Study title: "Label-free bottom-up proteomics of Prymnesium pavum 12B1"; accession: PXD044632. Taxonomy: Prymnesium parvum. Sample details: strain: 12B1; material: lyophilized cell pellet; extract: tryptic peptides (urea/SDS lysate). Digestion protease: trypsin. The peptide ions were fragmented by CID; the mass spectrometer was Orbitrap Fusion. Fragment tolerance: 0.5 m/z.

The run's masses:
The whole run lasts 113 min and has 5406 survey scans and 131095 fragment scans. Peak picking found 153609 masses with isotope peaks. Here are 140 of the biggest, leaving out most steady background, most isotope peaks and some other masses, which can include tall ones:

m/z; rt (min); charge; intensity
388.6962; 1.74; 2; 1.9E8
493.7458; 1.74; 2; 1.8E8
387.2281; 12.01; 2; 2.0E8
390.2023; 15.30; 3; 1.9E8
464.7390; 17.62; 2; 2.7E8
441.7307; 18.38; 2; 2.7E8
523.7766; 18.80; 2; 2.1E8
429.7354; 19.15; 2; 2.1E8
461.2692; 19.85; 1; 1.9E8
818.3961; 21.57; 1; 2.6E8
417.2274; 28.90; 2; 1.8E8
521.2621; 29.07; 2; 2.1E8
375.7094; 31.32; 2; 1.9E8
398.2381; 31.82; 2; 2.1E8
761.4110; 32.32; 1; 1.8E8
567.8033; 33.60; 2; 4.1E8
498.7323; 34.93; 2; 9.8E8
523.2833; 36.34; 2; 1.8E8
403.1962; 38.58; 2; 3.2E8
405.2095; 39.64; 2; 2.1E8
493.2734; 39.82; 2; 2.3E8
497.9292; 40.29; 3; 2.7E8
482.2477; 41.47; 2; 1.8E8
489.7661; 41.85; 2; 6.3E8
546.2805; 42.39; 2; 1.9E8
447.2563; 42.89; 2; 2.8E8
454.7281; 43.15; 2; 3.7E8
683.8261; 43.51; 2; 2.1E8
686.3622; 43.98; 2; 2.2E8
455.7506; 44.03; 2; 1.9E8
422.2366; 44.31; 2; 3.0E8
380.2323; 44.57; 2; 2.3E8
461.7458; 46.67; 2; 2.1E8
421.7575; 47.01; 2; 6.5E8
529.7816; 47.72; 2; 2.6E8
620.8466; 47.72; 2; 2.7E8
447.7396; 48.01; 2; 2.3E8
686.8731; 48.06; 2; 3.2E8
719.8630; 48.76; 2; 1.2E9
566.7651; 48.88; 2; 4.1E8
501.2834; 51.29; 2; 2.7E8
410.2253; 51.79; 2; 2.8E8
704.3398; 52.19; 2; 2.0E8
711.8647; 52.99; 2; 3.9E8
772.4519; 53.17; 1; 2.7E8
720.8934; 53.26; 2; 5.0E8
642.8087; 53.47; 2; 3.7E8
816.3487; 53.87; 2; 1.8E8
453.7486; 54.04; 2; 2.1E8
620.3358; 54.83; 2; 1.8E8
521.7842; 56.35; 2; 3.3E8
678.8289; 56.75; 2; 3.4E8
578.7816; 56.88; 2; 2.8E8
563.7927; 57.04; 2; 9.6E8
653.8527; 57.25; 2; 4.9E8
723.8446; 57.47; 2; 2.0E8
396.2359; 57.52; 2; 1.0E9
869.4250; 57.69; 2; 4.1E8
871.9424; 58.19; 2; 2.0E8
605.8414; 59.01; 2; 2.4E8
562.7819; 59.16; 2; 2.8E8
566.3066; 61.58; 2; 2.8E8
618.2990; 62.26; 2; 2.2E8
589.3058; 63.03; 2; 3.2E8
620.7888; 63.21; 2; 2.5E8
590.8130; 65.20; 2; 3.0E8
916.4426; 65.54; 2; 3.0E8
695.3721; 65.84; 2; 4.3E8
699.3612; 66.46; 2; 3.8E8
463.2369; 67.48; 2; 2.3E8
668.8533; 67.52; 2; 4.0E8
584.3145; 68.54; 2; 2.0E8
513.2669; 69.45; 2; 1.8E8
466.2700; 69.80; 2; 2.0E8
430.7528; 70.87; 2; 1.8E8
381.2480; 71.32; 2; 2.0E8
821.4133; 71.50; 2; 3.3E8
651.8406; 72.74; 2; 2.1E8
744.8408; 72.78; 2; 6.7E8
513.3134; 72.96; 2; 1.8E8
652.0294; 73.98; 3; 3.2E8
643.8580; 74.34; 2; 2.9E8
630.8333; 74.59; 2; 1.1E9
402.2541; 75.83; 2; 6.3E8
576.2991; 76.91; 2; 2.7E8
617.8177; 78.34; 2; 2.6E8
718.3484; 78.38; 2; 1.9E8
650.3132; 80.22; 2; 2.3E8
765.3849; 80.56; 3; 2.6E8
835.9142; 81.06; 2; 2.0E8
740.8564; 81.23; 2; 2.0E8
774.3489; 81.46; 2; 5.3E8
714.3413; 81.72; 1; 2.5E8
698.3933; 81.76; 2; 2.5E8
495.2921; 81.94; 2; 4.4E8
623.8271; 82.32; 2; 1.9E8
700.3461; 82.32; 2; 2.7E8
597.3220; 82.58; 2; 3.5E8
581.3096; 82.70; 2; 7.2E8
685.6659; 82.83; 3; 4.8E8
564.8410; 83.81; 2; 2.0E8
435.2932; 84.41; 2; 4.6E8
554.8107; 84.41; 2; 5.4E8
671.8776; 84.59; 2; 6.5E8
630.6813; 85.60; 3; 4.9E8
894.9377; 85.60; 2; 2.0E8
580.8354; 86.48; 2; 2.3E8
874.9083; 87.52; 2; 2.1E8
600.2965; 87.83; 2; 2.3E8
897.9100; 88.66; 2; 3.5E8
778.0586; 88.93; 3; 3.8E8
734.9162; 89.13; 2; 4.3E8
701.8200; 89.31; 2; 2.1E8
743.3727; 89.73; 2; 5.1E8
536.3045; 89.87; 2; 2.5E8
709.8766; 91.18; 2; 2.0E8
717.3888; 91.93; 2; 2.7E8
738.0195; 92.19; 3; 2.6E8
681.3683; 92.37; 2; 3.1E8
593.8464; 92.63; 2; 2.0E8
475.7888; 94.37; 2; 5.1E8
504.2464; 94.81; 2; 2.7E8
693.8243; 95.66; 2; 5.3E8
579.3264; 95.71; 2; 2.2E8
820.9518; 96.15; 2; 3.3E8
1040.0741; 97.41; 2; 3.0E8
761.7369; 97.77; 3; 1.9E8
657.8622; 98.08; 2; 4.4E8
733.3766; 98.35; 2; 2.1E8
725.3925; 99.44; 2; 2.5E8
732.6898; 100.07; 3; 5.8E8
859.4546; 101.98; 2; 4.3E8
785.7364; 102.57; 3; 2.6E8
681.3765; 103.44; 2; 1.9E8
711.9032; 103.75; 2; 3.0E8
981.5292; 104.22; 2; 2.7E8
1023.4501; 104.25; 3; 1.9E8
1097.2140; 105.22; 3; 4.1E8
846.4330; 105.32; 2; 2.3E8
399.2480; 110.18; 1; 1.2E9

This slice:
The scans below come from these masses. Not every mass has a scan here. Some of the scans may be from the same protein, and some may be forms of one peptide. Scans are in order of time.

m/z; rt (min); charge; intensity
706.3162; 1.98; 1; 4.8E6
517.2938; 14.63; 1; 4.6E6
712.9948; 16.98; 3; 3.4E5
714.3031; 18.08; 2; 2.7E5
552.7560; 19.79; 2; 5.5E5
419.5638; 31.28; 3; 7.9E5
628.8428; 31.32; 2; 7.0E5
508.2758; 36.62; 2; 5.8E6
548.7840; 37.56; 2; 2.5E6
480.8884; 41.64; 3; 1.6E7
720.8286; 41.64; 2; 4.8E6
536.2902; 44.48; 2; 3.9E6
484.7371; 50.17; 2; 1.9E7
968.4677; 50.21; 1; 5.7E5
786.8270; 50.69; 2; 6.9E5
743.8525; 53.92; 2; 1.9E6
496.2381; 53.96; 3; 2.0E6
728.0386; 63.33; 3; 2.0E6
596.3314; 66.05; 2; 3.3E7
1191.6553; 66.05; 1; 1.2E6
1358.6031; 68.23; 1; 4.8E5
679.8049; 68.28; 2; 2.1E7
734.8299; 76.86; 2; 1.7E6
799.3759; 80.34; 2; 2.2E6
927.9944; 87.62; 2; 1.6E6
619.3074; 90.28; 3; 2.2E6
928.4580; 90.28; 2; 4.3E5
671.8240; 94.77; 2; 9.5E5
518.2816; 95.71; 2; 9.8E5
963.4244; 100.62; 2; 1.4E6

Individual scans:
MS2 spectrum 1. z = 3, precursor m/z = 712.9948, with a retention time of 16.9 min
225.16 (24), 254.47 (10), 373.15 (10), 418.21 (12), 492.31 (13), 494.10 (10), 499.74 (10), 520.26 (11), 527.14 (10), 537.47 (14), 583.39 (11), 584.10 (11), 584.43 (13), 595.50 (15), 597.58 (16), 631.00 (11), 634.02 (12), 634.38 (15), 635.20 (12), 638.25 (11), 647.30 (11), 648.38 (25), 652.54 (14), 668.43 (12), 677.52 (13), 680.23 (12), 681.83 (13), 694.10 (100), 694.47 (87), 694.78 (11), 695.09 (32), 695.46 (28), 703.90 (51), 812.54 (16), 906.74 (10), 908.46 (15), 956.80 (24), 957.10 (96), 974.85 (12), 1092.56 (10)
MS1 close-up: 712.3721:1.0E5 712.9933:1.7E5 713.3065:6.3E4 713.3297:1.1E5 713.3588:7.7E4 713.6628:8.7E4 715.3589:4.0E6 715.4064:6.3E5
Annotated peaks:
m/z 225.16: b2
m/z 595.50: b14^2
m/z 631.00: y13^2 or b15^2
m/z 647.30: y6
m/z 648.38: b7
m/z 908.46: y20^2
m/z 957.10: y21^2
m/z 1092.56: b13
Possible sequences: {"SHPAPASAASSGAPADDKGDEAK": "90%"}
Protein: STI1 domain-containing protein (AB1Y20_022879, A0AB34JEM0)

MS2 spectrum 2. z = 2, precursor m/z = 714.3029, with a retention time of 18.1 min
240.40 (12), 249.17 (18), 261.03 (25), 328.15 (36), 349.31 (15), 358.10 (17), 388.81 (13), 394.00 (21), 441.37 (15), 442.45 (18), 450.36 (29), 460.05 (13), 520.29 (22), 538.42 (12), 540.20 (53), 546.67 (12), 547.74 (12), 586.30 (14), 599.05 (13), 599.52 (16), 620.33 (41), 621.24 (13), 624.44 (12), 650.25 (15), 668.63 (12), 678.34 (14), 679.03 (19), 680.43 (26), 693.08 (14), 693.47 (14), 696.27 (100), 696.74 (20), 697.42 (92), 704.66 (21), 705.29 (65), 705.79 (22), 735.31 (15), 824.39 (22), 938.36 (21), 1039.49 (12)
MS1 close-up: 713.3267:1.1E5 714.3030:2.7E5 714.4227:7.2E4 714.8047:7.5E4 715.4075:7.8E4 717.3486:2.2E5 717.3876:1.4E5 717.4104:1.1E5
Annotated peaks:
m/z 349.31: y3
m/z 450.36: y4
m/z 520.29: y9^2
m/z 586.30: b6-H2O
m/z 620.33: y11^2
m/z 693.47: y6
m/z 705.29: precursor-H2O^2
m/z 735.31: b7
m/z 824.39: y7
m/z 938.36: y8
m/z 1039.49: y9
Possible sequences: {"STAETNMNETSSR": "99%"}
Protein: Kinesin motor domain-containing protein (AB1Y20_016664, A0AB34IDA5)

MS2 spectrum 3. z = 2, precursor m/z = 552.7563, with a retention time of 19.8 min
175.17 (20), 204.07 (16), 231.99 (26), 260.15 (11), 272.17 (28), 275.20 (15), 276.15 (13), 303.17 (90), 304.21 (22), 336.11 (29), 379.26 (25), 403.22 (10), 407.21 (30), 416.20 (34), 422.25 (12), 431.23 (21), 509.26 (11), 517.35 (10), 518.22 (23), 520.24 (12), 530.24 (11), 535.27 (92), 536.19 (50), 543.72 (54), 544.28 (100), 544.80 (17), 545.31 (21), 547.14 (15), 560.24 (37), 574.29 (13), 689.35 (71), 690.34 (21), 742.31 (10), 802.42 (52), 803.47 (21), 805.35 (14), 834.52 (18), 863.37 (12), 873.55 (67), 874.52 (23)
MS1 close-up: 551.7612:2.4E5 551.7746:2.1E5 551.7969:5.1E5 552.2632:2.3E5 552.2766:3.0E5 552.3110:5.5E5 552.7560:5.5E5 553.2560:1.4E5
Annotated peaks:
m/z 175.17: y1
m/z 204.07: a2
m/z 231.99: b2
m/z 275.20: a3
m/z 303.17: y2 or b3
m/z 416.20: b4
m/z 431.23: y3
m/z 543.72: precursor-H2O^2
m/z 560.24: y4
m/z 689.35: y5
m/z 690.34: y5 M+1
m/z 802.42: y6
m/z 803.47: y6 M+1
m/z 873.55: y7
m/z 874.52: y7 M+1
Possible sequences: {"C[+57.0215]AALEEQQR": "99%"}
Protein: GYF domain-containing protein (AB1Y20_016682, A0AB34IDI7)

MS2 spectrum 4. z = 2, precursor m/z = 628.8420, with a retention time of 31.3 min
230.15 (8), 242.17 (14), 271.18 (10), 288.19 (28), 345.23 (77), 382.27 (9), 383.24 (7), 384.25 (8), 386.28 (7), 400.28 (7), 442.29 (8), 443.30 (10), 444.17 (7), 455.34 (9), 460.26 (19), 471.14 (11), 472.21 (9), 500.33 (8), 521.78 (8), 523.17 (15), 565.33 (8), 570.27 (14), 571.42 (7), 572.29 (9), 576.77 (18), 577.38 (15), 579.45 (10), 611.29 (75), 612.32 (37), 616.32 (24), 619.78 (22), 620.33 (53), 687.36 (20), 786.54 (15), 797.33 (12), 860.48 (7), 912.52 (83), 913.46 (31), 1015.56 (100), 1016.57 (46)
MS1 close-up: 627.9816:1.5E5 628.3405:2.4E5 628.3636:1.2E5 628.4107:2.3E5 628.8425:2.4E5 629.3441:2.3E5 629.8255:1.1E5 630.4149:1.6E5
Annotated peaks:
m/z 230.15: y2-H2O
m/z 242.17: b2
m/z 271.18: a3
m/z 345.23: y3
m/z 443.30: a5
m/z 460.26: y4
m/z 471.14: b5
m/z 570.27: b6
m/z 572.29: y12^2
m/z 616.32: y6
m/z 619.78: precursor-H2O^2
m/z 687.36: y7
m/z 786.54: y8
m/z 797.33: b9
m/z 912.52: b10
m/z 913.46: b10 M+1
m/z 1015.56: y11
m/z 1016.57: y11 M+1
Possible sequences: {"LKGGDVAGVDPTK": "99%"}
Protein: HP domain-containing protein (AB1Y20_017897, A0AB34JQ23)

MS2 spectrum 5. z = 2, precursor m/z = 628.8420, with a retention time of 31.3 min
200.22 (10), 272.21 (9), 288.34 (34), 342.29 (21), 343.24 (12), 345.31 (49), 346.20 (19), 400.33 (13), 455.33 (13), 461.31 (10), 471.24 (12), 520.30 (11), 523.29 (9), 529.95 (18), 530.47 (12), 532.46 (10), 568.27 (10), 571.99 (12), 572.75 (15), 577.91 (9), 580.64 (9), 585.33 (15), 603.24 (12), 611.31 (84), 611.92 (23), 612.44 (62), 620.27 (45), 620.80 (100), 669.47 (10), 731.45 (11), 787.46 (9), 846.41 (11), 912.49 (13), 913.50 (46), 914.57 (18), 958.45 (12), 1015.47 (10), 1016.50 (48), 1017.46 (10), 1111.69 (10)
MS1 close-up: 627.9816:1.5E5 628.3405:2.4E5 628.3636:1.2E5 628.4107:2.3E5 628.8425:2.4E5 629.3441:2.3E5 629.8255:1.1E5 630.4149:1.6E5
Same precursor as scan 4 and at about the same time. Shared peaks include scan 4's b5, b10, y3 and y11.
Annotated peaks:
m/z 345.31: y3
m/z 471.24: b5
m/z 620.27: precursor-H2O^2
m/z 620.80: precursor-NH3^2
m/z 912.49: b10
m/z 958.45: y10
m/z 1015.47: y11
Possible sequences: {"LKGGDVAGVDPTK": "90%"}
Protein: HP domain-containing protein (AB1Y20_017897, A0AB34JQ23)

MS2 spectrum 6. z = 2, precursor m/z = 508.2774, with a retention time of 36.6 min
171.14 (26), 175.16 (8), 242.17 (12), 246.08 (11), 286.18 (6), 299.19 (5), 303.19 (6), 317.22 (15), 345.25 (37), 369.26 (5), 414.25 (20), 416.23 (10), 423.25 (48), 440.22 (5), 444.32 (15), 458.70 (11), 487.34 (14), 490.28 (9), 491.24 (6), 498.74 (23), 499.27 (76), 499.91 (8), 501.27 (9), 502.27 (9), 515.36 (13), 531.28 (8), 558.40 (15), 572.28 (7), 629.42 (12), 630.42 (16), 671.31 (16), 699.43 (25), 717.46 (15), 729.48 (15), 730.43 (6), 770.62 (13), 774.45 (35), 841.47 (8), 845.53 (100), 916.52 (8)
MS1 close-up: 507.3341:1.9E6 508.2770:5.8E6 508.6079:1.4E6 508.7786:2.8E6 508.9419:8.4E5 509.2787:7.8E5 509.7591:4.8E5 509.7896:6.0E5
Annotated peaks:
m/z 171.14: b2
m/z 175.16: y1
m/z 242.17: b3
m/z 299.19: b4
m/z 345.25: y3
m/z 369.26: b5-NH3
m/z 414.25: y9-H2O^2
m/z 423.25: y9^2
m/z 444.32: y4
m/z 458.70: y10^2
m/z 499.27: precursor-H2O^2
m/z 501.27: b6
m/z 515.36: y5
m/z 572.28: b7
m/z 630.42: y6
m/z 671.31: b8
m/z 699.43: y7-H2O
m/z 717.46: y7
m/z 774.45: y8
m/z 841.47: b10
m/z 845.53: y9
m/z 916.52: y10
Possible sequences: {"VAAGSDAVGLR": "99%"}
Protein: SnoaL-like domain-containing protein (AB1Y20_008297, A0AB34ITS8)

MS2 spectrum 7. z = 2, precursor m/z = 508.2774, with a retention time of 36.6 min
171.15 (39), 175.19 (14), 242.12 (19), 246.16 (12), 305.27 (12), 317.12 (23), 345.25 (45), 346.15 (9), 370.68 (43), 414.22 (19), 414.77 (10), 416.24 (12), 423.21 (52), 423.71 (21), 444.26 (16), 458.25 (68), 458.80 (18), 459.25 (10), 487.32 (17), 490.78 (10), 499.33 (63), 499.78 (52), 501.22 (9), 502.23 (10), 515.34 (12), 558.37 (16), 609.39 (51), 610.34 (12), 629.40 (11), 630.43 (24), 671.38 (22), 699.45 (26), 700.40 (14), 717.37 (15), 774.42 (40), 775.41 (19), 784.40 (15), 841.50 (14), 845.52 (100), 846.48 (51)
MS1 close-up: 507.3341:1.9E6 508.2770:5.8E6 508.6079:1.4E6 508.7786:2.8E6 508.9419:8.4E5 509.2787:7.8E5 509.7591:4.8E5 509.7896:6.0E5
Same precursor as scan 6 and at about the same time. Shared peaks include scan 6's y4, y5, y6, y7, y8, y9, y9^2 and y10^2.
Annotated peaks:
m/z 171.15: b2
m/z 175.19: y1
m/z 242.12: b3
m/z 345.25: y3
m/z 423.21: y9^2
m/z 444.26: y4
m/z 458.80: y10^2
m/z 499.33: precursor-H2O^2
m/z 501.22: b6
m/z 515.34: y5
m/z 630.43: y6
m/z 671.38: b8
m/z 717.37: y7
m/z 774.42: y8
m/z 775.41: y8 M+1
m/z 841.50: b10
m/z 845.52: y9
m/z 846.48: y9 M+1
Possible sequences: {"VAAGSDAVGLR": "99%"}
Protein: SnoaL-like domain-containing protein (AB1Y20_008297, A0AB34ITS8)

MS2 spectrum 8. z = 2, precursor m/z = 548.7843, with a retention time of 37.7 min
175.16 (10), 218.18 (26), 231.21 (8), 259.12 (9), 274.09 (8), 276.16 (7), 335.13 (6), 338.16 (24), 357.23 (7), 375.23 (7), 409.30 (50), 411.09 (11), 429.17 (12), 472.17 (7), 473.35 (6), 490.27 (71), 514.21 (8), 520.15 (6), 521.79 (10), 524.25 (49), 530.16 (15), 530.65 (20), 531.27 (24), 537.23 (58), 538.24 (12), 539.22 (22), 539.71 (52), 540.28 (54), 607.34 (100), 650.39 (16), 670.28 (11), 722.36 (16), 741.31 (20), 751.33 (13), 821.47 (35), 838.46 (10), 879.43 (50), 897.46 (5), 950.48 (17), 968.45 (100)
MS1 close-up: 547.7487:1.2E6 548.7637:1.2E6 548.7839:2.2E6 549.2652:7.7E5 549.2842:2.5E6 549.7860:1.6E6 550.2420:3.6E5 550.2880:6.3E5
Annotated peaks:
m/z 218.18: y2
m/z 259.12: b2-NH3
m/z 276.16: b2
m/z 357.23: b3-H2O
m/z 375.23: b3
m/z 472.17: b4-H2O
m/z 490.27: b4
m/z 539.71: precursor-H2O^2
m/z 607.34: y5
m/z 722.36: y6
m/z 821.47: y7
m/z 879.43: b7
m/z 950.48: b8
m/z 968.45: y8
Possible sequences: {"KFVDPYEAK": "99%"}
Protein: HP domain-containing protein (AB1Y20_017897, A0AB34JQ23)

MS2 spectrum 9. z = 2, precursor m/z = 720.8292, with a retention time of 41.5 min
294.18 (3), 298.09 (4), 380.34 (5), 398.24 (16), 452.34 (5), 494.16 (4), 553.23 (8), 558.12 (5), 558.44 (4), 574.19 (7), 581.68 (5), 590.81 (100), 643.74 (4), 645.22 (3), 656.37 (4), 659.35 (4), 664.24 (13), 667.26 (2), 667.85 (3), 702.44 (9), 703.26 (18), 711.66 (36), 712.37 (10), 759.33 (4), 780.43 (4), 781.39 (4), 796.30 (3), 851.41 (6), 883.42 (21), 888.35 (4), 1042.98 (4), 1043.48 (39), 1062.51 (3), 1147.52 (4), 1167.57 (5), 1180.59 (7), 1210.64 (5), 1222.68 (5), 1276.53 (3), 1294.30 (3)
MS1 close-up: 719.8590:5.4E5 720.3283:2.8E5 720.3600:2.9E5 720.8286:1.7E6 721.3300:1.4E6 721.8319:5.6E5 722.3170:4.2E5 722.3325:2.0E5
Annotated peaks:
m/z 294.18: y2
m/z 398.24: b3
m/z 452.34: y4
m/z 553.23: y5
m/z 558.12: b4
m/z 590.81: y10^2
m/z 645.22: b5
m/z 664.24: y6-H2O or y11^2
m/z 711.66: precursor-H2O^2
m/z 759.33: b6
m/z 796.30: y7
m/z 883.42: y8
m/z 888.35: b7
m/z 1043.48: y9
m/z 1147.52: b10
m/z 1180.59: y10
m/z 1276.53: b11-H2O
Possible sequences: {"LFHC[+57.0215]SNETGTFK": "99%"}
Protein: HP domain-containing protein (AB1Y20_017897, A0AB34JQ23)

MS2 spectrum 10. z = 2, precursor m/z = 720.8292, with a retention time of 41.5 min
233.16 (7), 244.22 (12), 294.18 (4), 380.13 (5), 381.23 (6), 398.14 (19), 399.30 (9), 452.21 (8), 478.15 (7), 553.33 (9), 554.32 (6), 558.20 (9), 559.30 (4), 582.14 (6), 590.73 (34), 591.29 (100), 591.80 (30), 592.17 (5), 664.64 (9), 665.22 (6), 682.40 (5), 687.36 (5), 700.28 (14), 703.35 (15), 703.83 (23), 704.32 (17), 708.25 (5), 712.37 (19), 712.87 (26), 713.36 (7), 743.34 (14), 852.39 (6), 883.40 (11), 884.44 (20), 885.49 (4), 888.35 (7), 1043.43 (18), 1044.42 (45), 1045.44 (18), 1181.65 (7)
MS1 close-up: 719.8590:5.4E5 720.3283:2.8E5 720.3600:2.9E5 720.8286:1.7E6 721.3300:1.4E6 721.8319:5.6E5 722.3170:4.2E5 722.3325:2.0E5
Same precursor as scan 9 and at about the same time. Recurring here: that scan's b4, b7, y2, y4, y5, y8, y9 and y10^2.
Annotated peaks:
m/z 233.16: a2
m/z 294.18: y2
m/z 381.23: b3-NH3
m/z 398.14: b3
m/z 452.21: y4
m/z 553.33: y5
m/z 558.20: b4
m/z 559.30: b4 M+1
m/z 590.73: y10^2
m/z 664.64: y11^2
m/z 665.22: y6-NH3
m/z 682.40: y6
m/z 883.40: y8
m/z 888.35: b7
m/z 1043.43: y9
Possible sequences: {"LFHC[+57.0215]SNETGTFK": "99%"}
Protein: HP domain-containing protein (AB1Y20_017897, A0AB34JQ23)

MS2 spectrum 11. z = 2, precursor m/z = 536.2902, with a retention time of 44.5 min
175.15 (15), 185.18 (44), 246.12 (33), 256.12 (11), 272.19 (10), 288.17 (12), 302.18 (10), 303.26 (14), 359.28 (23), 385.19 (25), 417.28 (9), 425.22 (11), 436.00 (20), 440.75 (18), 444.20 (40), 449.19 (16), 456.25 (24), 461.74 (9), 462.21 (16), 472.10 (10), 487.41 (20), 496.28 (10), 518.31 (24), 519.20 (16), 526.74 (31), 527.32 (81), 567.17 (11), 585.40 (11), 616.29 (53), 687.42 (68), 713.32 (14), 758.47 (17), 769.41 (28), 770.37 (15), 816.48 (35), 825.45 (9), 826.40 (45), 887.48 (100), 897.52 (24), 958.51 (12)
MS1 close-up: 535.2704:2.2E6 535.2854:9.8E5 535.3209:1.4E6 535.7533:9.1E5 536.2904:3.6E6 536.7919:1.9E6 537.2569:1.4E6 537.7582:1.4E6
Annotated peaks:
m/z 175.15: y1
m/z 185.18: b2
m/z 246.12: y2
m/z 256.12: b3
m/z 359.28: y3
m/z 385.19: b4
m/z 444.20: y8^2
m/z 456.25: b5
m/z 487.41: y4
m/z 527.32: precursor-H2O^2
m/z 585.40: b6
m/z 616.29: y5
m/z 687.42: y6
m/z 713.32: b7
m/z 816.48: y7
m/z 826.40: b8
m/z 887.48: y8
m/z 897.52: b9
m/z 958.51: y9
Possible sequences: {"LAAEAEQLAR": "99%"}
Protein: GYF domain-containing protein (AB1Y20_016682, A0AB34IDI7)

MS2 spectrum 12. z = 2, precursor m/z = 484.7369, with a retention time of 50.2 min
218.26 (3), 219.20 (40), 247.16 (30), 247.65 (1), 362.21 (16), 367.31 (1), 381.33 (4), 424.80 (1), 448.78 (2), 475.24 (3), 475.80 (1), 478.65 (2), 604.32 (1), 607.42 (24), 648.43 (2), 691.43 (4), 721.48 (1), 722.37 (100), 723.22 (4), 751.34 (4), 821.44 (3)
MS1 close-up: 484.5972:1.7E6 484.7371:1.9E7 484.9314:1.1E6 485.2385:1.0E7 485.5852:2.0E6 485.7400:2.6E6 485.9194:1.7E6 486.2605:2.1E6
Compared with scan 8, this peptide measures about 128.09 Da lighter. The peaks in common include scan 8's y2, y5, y6 and y7. Shifted by that mass: scan 8's b3 to 247.16 (b2 here), b4 to 362.21 (b3 here), b7 to 751.34 (b6 here).
Annotated peaks:
m/z 218.26: y2
m/z 219.20: a2
m/z 247.16: b2
m/z 362.21: b3
m/z 604.32: b5-H2O
m/z 607.42: y5
m/z 722.37: y6
m/z 723.22: y6 M+1
m/z 751.34: b6
m/z 821.44: y7
Possible sequences: {"FVDPYEAK": "99%"}
Protein: HP domain-containing protein (AB1Y20_017897, A0AB34JQ23)

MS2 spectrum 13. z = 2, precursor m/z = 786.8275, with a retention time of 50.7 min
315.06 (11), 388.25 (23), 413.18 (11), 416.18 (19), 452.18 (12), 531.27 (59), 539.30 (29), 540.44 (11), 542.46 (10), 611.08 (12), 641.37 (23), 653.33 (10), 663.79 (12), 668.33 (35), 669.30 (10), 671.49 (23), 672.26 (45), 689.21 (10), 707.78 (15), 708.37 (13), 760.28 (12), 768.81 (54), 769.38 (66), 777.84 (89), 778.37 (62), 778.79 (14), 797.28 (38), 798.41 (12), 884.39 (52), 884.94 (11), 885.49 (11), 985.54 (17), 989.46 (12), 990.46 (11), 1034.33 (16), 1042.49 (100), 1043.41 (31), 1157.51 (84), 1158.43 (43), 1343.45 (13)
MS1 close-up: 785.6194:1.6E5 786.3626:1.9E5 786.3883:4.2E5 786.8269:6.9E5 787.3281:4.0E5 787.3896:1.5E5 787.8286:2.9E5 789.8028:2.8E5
Annotated peaks:
m/z 388.25: a4
m/z 416.18: b4
m/z 452.18: y3
m/z 531.27: b5
m/z 539.30: y4
m/z 540.44: y4 M+1
m/z 668.33: y5
m/z 669.30: y5 M+1
m/z 672.26: y11^2
m/z 689.21: b7
m/z 707.78: y12^2
m/z 777.84: precursor-H2O^2
m/z 797.28: y6
m/z 798.41: y6 M+1
m/z 884.39: y7
m/z 985.54: y8
m/z 1034.33: b10
m/z 1042.49: y9
m/z 1043.41: y9 M+1
m/z 1157.51: y10
m/z 1158.43: y10 M+1
m/z 1343.45: y11
Possible sequences: {"TGAWDGTSEESYNR": "99%"}
Protein: Uncharacterized protein (AB1Y20_003894, A0AB34J547)

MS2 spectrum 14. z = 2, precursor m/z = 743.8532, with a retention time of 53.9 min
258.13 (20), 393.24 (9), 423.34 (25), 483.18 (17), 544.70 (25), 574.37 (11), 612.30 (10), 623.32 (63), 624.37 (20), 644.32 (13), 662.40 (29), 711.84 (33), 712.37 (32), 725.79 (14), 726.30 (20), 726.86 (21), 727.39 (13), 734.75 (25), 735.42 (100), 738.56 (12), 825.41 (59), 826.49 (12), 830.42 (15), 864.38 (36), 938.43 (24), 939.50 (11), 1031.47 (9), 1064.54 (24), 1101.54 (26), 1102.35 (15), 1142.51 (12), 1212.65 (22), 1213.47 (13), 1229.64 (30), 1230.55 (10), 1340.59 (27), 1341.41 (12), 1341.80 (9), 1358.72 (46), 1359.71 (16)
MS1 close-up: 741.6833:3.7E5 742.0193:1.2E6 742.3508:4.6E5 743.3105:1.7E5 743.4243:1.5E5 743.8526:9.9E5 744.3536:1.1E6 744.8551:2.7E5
Annotated peaks:
m/z 258.13: b2
m/z 423.34: y3
m/z 623.32: y5
m/z 624.37: y5 M+1
m/z 644.32: b5-H2O
m/z 662.40: b5
m/z 734.75: precursor-H2O^2
m/z 825.41: y7
m/z 826.49: y7 M+1
m/z 864.38: b7
m/z 938.43: y8
m/z 939.50: y8 M+1
m/z 1064.54: b9
m/z 1101.54: y9
m/z 1102.35: y9 M+1
m/z 1212.65: y10-NH3
m/z 1213.47: y10-NH3 M+1
m/z 1229.64: y10
m/z 1230.55: y10 M+1
m/z 1340.59: b11
m/z 1341.41: b11 M+1
m/z 1358.72: y11
m/z 1359.71: y11 M+1
Possible sequences: {"KEQYLSDAEFEK": "99%"}
Protein: HP domain-containing protein (AB1Y20_017897, A0AB34JQ23)

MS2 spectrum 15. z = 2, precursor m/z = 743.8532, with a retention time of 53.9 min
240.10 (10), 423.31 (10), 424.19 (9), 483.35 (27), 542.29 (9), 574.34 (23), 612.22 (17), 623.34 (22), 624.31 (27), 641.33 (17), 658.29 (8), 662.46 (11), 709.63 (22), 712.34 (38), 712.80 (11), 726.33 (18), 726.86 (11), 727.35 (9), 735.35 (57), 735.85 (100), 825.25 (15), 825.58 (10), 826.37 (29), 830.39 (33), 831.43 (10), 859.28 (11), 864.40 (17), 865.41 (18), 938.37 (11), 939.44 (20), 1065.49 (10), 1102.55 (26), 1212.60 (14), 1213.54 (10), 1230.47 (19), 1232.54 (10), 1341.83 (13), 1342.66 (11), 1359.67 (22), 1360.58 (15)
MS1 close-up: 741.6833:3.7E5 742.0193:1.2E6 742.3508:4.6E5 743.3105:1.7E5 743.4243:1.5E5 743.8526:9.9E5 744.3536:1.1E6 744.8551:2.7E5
Annotated peaks: none
Possible sequences: not identified

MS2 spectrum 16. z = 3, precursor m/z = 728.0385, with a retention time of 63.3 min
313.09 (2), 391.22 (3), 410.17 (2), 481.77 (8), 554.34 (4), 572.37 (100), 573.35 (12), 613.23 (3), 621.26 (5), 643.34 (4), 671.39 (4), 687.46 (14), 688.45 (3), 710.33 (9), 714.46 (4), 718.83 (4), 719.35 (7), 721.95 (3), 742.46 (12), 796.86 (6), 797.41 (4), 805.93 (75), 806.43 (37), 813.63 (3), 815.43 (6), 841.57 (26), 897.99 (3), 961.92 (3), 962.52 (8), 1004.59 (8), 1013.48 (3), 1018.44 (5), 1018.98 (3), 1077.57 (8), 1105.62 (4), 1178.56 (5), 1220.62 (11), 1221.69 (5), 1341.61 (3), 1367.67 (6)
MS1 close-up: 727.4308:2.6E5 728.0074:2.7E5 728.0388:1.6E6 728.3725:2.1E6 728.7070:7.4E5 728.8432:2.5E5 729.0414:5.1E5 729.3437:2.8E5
Annotated peaks:
m/z 481.77: y8^2
m/z 554.34: y5-H2O
m/z 572.37: y5
m/z 573.35: y5 M+1
m/z 643.34: b7
m/z 671.39: y11^2
m/z 687.46: y6
m/z 688.45: y6 M+1
m/z 714.46: a8
m/z 742.46: b8
m/z 805.93: b15^2
m/z 815.43: y7
m/z 841.57: b9
m/z 897.99: b17^2
m/z 961.92: b18^2
m/z 962.52: y8
m/z 1004.59: b10
m/z 1013.48: y19^2
m/z 1018.44: b19^2
m/z 1077.57: y9
m/z 1105.62: b11
m/z 1178.56: y10
m/z 1220.62: b12
m/z 1221.69: b12 M+1
m/z 1341.61: y11
m/z 1367.67: b13
Possible sequences: {"RPSASSGVVYTDFKDPSQLK": "99%"}
Protein: HP domain-containing protein (AB1Y20_017897, A0AB34JQ23)

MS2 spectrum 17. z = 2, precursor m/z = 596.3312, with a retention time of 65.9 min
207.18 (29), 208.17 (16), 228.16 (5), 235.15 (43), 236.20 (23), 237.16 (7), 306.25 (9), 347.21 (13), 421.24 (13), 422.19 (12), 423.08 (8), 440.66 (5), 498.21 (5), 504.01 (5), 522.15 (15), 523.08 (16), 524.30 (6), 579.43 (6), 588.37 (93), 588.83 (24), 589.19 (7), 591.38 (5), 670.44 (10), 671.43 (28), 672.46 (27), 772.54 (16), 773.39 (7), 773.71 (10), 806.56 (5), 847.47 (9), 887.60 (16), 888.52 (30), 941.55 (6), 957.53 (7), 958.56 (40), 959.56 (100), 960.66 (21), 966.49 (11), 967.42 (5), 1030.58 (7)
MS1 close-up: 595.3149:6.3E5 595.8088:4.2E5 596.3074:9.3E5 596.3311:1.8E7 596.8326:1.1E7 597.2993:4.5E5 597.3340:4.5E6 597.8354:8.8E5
Annotated peaks:
m/z 207.18: a2
m/z 228.16: y2-H2O
m/z 235.15: b2
m/z 306.25: b3
m/z 347.21: y3
m/z 421.24: b4
m/z 522.15: b5
m/z 591.38: a6
m/z 670.44: y6
m/z 957.53: y9
Possible sequences: {"YAADTPIITVK": "90%"}
Protein: HP domain-containing protein (AB1Y20_017897, A0AB34JQ23)

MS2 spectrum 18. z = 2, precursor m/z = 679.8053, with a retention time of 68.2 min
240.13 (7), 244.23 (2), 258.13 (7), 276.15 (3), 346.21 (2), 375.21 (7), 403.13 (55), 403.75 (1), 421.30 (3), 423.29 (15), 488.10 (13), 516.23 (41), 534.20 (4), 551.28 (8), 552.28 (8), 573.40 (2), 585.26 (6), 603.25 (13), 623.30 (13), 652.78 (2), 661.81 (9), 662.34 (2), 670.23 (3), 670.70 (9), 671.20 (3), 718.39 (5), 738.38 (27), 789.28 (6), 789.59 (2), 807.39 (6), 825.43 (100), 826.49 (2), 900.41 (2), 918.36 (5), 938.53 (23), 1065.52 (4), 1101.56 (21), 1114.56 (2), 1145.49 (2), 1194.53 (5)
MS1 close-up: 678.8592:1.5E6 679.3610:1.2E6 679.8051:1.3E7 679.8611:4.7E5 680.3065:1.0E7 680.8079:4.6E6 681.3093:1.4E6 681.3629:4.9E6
Compared with scan 14, this peptide measures about 128.10 Da lighter. Shared peaks include scan 14's y3, y5, y7, y8 and y9.
Annotated peaks:
m/z 240.13: b2-H2O
m/z 258.13: b2
m/z 276.15: y2
m/z 403.13: b3-H2O
m/z 421.30: b3
m/z 423.29: y3
m/z 516.23: b4-H2O
m/z 551.28: y9^2
m/z 552.28: y4
m/z 603.25: b5-H2O
m/z 623.30: y5
m/z 670.70: precursor-H2O^2
m/z 718.39: b6-H2O
m/z 738.38: y6
m/z 789.28: b7-H2O
m/z 825.43: y7
m/z 826.49: y7 M+1
m/z 918.36: b8-H2O
m/z 938.53: y8
m/z 1065.52: b9-H2O
m/z 1101.56: y9
m/z 1194.53: b10-H2O
Possible sequences: {"EQYLSDAEFEK": "99%"}
Protein: HP domain-containing protein (AB1Y20_017897, A0AB34JQ23)

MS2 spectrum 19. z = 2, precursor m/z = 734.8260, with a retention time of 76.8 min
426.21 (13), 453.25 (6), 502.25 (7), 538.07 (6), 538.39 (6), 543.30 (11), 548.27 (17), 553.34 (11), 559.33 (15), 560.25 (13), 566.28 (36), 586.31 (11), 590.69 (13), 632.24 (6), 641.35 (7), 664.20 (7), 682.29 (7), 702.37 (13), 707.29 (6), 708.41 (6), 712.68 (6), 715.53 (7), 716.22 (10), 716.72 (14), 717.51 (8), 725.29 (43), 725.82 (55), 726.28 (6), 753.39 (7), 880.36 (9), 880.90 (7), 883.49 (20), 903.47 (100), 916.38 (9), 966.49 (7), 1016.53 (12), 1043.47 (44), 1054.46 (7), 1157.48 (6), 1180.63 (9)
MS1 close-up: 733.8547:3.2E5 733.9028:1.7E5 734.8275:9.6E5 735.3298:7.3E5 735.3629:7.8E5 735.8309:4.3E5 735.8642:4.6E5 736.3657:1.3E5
Against scan 9, the neutral mass is about 27.99 Da heavier. Shared peaks include scan 9's y5, y8, y9, y10 and y10^2. Moved by the same mass: scan 9's b3 to 426.21, b4 to 586.31, b7 to 916.38.
Annotated peaks:
m/z 426.21: b3
m/z 553.34: y5
m/z 586.31: b4
m/z 590.69: y10^2
m/z 682.29: y6
m/z 725.82: precursor-H2O^2
m/z 883.49: y8
m/z 916.38: b7
m/z 1043.47: y9
m/z 1157.48: b10-H2O
m/z 1180.63: y10
Possible sequences: {"[+27.9949]-LFHC[+57.0215]SNETGTFK": "85%"}
Protein: HP domain-containing protein (AB1Y20_017897, A0AB34JQ23)

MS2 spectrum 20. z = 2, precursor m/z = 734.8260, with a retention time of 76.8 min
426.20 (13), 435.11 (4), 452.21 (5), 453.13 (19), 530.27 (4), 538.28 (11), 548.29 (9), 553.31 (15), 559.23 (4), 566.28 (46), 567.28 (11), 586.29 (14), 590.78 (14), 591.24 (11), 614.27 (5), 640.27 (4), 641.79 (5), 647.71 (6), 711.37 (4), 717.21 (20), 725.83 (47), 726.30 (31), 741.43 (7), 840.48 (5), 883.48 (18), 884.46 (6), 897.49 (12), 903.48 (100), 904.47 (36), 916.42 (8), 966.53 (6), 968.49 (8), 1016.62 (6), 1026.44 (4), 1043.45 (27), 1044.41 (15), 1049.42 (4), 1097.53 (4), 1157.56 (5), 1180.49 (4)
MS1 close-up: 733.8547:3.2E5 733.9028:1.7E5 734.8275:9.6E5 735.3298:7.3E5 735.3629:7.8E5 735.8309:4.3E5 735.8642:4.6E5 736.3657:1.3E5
Annotated peaks:
m/z 426.20: b3
m/z 452.21: y4
m/z 553.31: y5
m/z 586.29: b4
m/z 590.78: y10^2
m/z 725.83: precursor-H2O^2
m/z 883.48: y8
m/z 884.46: y8 M+1
m/z 916.42: b7
m/z 1026.44: y9-NH3
m/z 1043.45: y9
m/z 1044.41: y9 M+1
m/z 1157.56: b10-H2O
m/z 1180.49: y10
Possible sequences: {"[+27.9949]-LFHC[+57.0215]SNETGTFK": "40%"}
Protein: HP domain-containing protein (AB1Y20_017897, A0AB34JQ23), if the peptide is right

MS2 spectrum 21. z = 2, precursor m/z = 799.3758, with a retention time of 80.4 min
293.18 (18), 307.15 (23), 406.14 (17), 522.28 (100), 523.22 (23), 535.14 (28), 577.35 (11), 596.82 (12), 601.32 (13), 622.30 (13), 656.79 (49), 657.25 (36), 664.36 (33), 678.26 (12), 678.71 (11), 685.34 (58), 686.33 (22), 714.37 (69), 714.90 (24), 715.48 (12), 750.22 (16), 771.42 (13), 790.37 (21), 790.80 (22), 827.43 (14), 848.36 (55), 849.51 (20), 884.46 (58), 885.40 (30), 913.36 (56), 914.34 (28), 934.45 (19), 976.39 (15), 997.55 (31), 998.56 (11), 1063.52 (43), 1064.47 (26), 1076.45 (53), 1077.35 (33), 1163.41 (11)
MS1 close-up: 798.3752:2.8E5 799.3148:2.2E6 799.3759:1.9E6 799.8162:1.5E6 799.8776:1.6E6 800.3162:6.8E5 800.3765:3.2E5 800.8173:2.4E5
Annotated peaks:
m/z 577.35: y5
m/z 601.32: b6
m/z 656.79: y12^2
m/z 664.36: y6
m/z 714.37: b7
m/z 771.42: b8
m/z 790.37: precursor-H2O^2
m/z 827.43: y7
m/z 884.46: y8
m/z 885.40: y8 M+1
m/z 934.45: b9
m/z 997.55: y9
m/z 998.56: y9 M+1
Possible sequences: {"AVDPSMLGYSVESSR": "90%"}
Protein: GYF domain-containing protein (AB1Y20_016682, A0AB34IDI7)

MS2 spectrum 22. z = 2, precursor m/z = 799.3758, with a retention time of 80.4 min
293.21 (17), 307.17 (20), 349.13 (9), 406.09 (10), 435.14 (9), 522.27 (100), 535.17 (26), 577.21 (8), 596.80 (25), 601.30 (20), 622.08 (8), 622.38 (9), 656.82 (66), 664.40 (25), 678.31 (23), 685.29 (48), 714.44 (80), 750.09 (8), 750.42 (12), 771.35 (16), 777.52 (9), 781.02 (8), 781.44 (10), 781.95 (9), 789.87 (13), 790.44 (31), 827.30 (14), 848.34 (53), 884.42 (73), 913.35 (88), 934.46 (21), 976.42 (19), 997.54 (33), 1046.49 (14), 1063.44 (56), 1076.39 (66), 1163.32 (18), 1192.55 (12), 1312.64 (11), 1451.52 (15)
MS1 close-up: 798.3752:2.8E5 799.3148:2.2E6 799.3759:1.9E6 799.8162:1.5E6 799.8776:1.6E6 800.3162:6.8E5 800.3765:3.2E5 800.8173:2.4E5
The same precursor as scan 21 and at about the same time. Shared peaks include scan 21's b8, b9, y5, y6, y7, y8, y9 and y12^2.
Annotated peaks:
m/z 349.13: y3
m/z 577.21: y5
m/z 601.30: b6
m/z 656.82: y12^2
m/z 664.40: y6
m/z 714.44: b7 or y13^2
m/z 771.35: b8
m/z 790.44: precursor-H2O^2
m/z 827.30: y7
m/z 884.42: y8
m/z 934.46: b9
m/z 997.54: y9
m/z 1312.64: y12
Possible sequences: {"AVDPSMLGYSVESSR": "99%"}
Protein: GYF domain-containing protein (AB1Y20_016682, A0AB34IDI7)

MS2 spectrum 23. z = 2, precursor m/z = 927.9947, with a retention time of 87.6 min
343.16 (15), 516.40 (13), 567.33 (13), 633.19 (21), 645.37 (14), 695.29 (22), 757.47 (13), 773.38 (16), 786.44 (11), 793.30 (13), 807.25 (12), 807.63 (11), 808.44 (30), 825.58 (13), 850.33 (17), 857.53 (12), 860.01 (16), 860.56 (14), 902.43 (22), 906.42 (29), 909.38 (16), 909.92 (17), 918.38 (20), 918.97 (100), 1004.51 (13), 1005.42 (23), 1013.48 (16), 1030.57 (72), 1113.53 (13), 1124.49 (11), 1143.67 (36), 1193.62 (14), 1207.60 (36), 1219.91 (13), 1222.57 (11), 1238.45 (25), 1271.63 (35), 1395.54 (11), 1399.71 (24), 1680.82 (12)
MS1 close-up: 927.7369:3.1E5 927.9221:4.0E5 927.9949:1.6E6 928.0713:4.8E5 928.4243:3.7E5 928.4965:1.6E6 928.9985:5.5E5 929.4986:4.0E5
Annotated peaks:
m/z 343.16: b3
m/z 516.40: y4
m/z 567.33: b5-NH3
m/z 645.37: y5
m/z 695.29: b6-NH3
m/z 773.38: y6
m/z 807.63: y13^2
m/z 808.44: b7-NH3
m/z 825.58: b7
m/z 902.43: y7
m/z 918.97: precursor-H2O^2
m/z 1013.48: y8-NH3
m/z 1030.57: y8
m/z 1143.67: y9
m/z 1193.62: b10-NH3
m/z 1271.63: y10
m/z 1399.71: y11
m/z 1680.82: b14
Possible sequences: {"QLTLQQIQEQEELVR": "99%"}
Protein: GYF domain-containing protein (AB1Y20_016682, A0AB34IDI7)

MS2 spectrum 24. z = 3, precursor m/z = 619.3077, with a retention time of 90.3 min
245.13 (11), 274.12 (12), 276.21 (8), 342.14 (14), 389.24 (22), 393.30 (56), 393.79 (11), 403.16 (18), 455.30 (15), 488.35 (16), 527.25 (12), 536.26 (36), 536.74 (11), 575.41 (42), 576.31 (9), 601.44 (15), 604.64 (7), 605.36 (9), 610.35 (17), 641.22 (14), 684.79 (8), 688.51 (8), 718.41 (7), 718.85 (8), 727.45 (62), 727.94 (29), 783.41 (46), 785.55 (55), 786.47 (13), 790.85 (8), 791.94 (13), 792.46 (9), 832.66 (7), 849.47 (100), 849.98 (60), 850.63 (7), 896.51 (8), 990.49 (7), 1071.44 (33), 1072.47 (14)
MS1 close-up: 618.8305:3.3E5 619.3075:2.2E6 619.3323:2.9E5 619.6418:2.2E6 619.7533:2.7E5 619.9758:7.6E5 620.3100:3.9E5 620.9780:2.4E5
Annotated peaks:
m/z 245.13: y4^2
m/z 274.12: b3
m/z 276.21: y2
m/z 389.24: y3
m/z 393.30: y7^2
m/z 403.16: b4
m/z 488.35: y4
m/z 527.25: b10-H2O^2
m/z 536.26: b10^2
m/z 575.41: y5
m/z 576.31: y5 M+1
m/z 641.22: b12^2
m/z 684.79: b13^2
m/z 688.51: y6
m/z 718.41: y13-H2O^2
m/z 727.45: y13^2
m/z 785.55: y7
m/z 786.47: y7 M+1
m/z 790.85: b15^2
m/z 791.94: y14^2
m/z 832.66: b16-H2O^2
m/z 849.47: y15^2
m/z 1071.44: b10
m/z 1072.47: b10 M+1
Possible sequences: {"SADEPADHFTPLSVLTR": "99%"}
Protein: GYF domain-containing protein (AB1Y20_016682, A0AB34IDI7)

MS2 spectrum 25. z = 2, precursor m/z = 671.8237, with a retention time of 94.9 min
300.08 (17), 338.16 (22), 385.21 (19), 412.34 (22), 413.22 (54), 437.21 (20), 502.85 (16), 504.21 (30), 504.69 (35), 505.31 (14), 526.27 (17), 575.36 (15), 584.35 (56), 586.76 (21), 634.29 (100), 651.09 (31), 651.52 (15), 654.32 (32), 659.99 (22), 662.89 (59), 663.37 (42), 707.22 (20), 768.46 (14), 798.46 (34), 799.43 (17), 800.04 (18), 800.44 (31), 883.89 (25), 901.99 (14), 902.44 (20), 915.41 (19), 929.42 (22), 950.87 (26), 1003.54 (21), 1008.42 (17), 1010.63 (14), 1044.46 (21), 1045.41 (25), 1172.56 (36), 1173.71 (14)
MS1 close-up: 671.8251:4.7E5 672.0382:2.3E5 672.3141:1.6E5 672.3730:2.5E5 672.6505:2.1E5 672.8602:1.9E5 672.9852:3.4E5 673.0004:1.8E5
Annotated peaks:
m/z 338.16: y2
m/z 437.21: y3
m/z 586.76: y10^2
m/z 634.29: y5-NH3
m/z 662.89: precursor-H2O^2
m/z 798.46: y6
m/z 799.43: y6 M+1
m/z 929.42: y7
m/z 1044.46: y8
m/z 1172.56: y10
m/z 1173.71: y10 M+1
Possible sequences: {"AVGADMFDVVYR": "99%"}
Protein: Oxidoreductase FAD/NAD(P)-binding domain-containing protein (AB1Y20_013074, A0AB34IMJ9)

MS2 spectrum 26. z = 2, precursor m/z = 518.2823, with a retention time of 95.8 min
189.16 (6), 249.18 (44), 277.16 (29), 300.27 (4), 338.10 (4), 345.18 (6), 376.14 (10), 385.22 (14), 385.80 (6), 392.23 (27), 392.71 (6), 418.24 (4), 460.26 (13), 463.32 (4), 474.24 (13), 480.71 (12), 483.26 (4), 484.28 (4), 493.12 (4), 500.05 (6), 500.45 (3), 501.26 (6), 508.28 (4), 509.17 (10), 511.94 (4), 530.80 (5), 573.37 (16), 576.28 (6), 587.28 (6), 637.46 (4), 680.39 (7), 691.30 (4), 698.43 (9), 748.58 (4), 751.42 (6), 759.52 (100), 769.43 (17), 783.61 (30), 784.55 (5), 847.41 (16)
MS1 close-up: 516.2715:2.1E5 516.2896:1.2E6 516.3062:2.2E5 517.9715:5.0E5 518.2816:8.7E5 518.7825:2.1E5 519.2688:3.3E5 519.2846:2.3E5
Annotated peaks:
m/z 249.18: a2
m/z 277.16: b2
m/z 345.18: y3
m/z 460.26: y4
m/z 463.32: b3
m/z 509.17: precursor-H2O^2
m/z 573.37: y5
m/z 576.28: b4
m/z 691.30: b5
m/z 759.52: y6
Possible sequences: {"YIWLDGIR": "99%"}
Protein: SnoaL-like domain-containing protein (AB1Y20_008297, A0AB34ITS8)

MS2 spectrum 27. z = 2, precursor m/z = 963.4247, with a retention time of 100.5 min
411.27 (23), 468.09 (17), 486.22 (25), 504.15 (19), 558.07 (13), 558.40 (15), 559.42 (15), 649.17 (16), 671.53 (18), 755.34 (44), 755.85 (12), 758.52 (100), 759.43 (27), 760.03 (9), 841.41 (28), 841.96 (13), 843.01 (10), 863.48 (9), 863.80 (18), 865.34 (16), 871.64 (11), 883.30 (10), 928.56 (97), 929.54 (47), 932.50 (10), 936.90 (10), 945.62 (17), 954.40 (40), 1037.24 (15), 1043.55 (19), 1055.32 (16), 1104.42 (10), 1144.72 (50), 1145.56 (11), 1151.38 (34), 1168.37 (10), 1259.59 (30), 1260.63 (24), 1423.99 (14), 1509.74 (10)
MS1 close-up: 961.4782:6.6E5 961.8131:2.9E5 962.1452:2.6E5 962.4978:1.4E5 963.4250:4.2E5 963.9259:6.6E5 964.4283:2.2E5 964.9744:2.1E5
Annotated peaks:
m/z 411.27: y3
m/z 486.22: b5-H2O
m/z 504.15: b5
m/z 558.40: y4
m/z 649.17: b6-H2O
m/z 671.53: y5
m/z 755.34: y13^2
m/z 758.52: y6
m/z 759.43: y6 M+1
m/z 841.41: y15^2
m/z 865.34: b8-H2O
m/z 871.64: y7
m/z 883.30: b8
m/z 928.56: y8
m/z 929.54: y8 M+1
m/z 954.40: precursor-H2O^2
m/z 1037.24: b10-H2O
m/z 1043.55: y9
m/z 1055.32: b10
m/z 1144.72: y10
m/z 1145.56: y10 M+1
m/z 1168.37: b11
m/z 1259.59: y11
m/z 1260.63: y11 M+1
m/z 1509.74: y13
Possible sequences: {"[+27.9949]-TDGDSYDTDGISLFHVR": "85%"}
Protein: HP domain-containing protein (AB1Y20_017897, A0AB34JQ23)

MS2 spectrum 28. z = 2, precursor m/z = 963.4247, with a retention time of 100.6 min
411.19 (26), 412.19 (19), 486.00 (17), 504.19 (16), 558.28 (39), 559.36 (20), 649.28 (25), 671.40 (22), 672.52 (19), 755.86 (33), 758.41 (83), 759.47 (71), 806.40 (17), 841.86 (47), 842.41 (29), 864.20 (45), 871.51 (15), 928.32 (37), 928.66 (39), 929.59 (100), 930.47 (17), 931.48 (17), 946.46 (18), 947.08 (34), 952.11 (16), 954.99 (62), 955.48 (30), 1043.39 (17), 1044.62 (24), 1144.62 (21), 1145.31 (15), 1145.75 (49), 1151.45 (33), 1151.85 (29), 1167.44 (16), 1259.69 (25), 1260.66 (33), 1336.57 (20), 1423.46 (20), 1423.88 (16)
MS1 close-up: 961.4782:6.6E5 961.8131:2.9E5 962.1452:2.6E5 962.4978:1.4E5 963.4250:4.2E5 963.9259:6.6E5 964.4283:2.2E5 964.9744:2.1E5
Same precursor as scan 27 and at about the same time. Recurring here: scan 27's y4, y5, y6, y7, y8, y10, y11 and y15^2.
Annotated peaks:
m/z 411.19: y3
m/z 486.00: b5-H2O
m/z 504.19: b5
m/z 558.28: y4
m/z 649.28: b6-H2O
m/z 671.40: y5
m/z 755.86: y13^2
m/z 758.41: y6
m/z 841.86: y15^2
m/z 871.51: y7
m/z 928.66: y8
m/z 1144.62: y10
m/z 1259.69: y11
Possible sequences: {"[+27.9949]-TDGDSYDTDGISLFHVR": "85%"}
Protein: HP domain-containing protein (AB1Y20_017897, A0AB34JQ23)

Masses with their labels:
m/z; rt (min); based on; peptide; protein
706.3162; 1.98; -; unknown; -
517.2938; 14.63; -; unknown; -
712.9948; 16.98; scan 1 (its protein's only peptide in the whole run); SHPAPASAASSGAPADDKGDEAK; STI1 domain-containing protein (A0AB34JEM0) (rests on one peptide)
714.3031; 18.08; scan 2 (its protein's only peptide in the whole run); STAETNMNETSSR; Kinesin motor domain-containing protein (A0AB34IDA5) (rests on one peptide)
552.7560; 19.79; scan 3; C[+57.0215]AALEEQQR; GYF domain-containing protein (A0AB34IDI7)
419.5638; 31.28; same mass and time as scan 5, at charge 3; LKGGDVAGVDPTK; HP domain-containing protein (A0AB34JQ23)
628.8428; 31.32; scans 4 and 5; LKGGDVAGVDPTK; HP domain-containing protein (A0AB34JQ23)
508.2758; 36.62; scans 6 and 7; VAAGSDAVGLR; SnoaL-like domain-containing protein (A0AB34ITS8)
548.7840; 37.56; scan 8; KFVDPYEAK; HP domain-containing protein (A0AB34JQ23)
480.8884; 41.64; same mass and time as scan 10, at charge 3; LFHC[+57.0215]SNETGTFK; HP domain-containing protein (A0AB34JQ23)
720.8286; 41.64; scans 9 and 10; LFHC[+57.0215]SNETGTFK; HP domain-containing protein (A0AB34JQ23)
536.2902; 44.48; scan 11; LAAEAEQLAR; GYF domain-containing protein (A0AB34IDI7)
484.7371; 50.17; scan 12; FVDPYEAK; HP domain-containing protein (A0AB34JQ23)
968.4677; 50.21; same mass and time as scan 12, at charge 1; FVDPYEAK; HP domain-containing protein (A0AB34JQ23)
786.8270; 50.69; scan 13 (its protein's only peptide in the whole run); TGAWDGTSEESYNR; Uncharacterized protein (A0AB34J547) (rests on one peptide)
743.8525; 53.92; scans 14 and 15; KEQYLSDAEFEK; HP domain-containing protein (A0AB34JQ23)
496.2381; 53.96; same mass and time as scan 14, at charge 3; KEQYLSDAEFEK; HP domain-containing protein (A0AB34JQ23)
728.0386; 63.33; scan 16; RPSASSGVVYTDFKDPSQLK; HP domain-containing protein (A0AB34JQ23)
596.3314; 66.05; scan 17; YAADTPIITVK; HP domain-containing protein (A0AB34JQ23)
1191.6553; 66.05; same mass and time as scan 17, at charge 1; YAADTPIITVK; HP domain-containing protein (A0AB34JQ23)
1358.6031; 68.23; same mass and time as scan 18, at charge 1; EQYLSDAEFEK; HP domain-containing protein (A0AB34JQ23)
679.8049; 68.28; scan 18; EQYLSDAEFEK; HP domain-containing protein (A0AB34JQ23)
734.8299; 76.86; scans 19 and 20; [+27.9949]-LFHC[+57.0215]SNETGTFK; HP domain-containing protein (A0AB34JQ23)
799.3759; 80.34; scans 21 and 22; AVDPSMLGYSVESSR; GYF domain-containing protein (A0AB34IDI7)
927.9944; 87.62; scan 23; QLTLQQIQEQEELVR; GYF domain-containing protein (A0AB34IDI7)
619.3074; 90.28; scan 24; SADEPADHFTPLSVLTR; GYF domain-containing protein (A0AB34IDI7)
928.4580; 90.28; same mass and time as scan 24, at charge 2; SADEPADHFTPLSVLTR; GYF domain-containing protein (A0AB34IDI7)
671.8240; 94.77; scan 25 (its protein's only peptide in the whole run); AVGADMFDVVYR; Oxidoreductase FAD/NAD(P)-binding domain-containing protein (A0AB34IMJ9) (rests on one peptide)
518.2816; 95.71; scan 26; YIWLDGIR; SnoaL-like domain-containing protein (A0AB34ITS8)
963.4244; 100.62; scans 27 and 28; [+27.9949]-TDGDSYDTDGISLFHVR; HP domain-containing protein (A0AB34JQ23)

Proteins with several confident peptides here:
- Scans 3, 11, 21, 22, 23 and 24: 5 peptides of GYF domain-containing protein (AB1Y20_016682, A0AB34IDI7). These scans cover residues 198-214, 364-373, 421-429, 562-576 and 793-807 of its 818 residues.
- Scans 4, 5, 8, 9, 10, 12, 14, 16, 17, 18, 19, 27 and 28: 9 peptides of HP domain-containing protein (AB1Y20_017897, A0AB34JQ23). These scans cover residues 520-536, 635-646, 701-711, 733-741, 761-780 and 786-810 of its 837 residues. Scan 20 may belong here too.
- Scans 6, 7 and 26: 2 peptides of SnoaL-like domain-containing protein (AB1Y20_008297, A0AB34ITS8). These scans cover residues 190-197 and 349-359 of its 553 residues.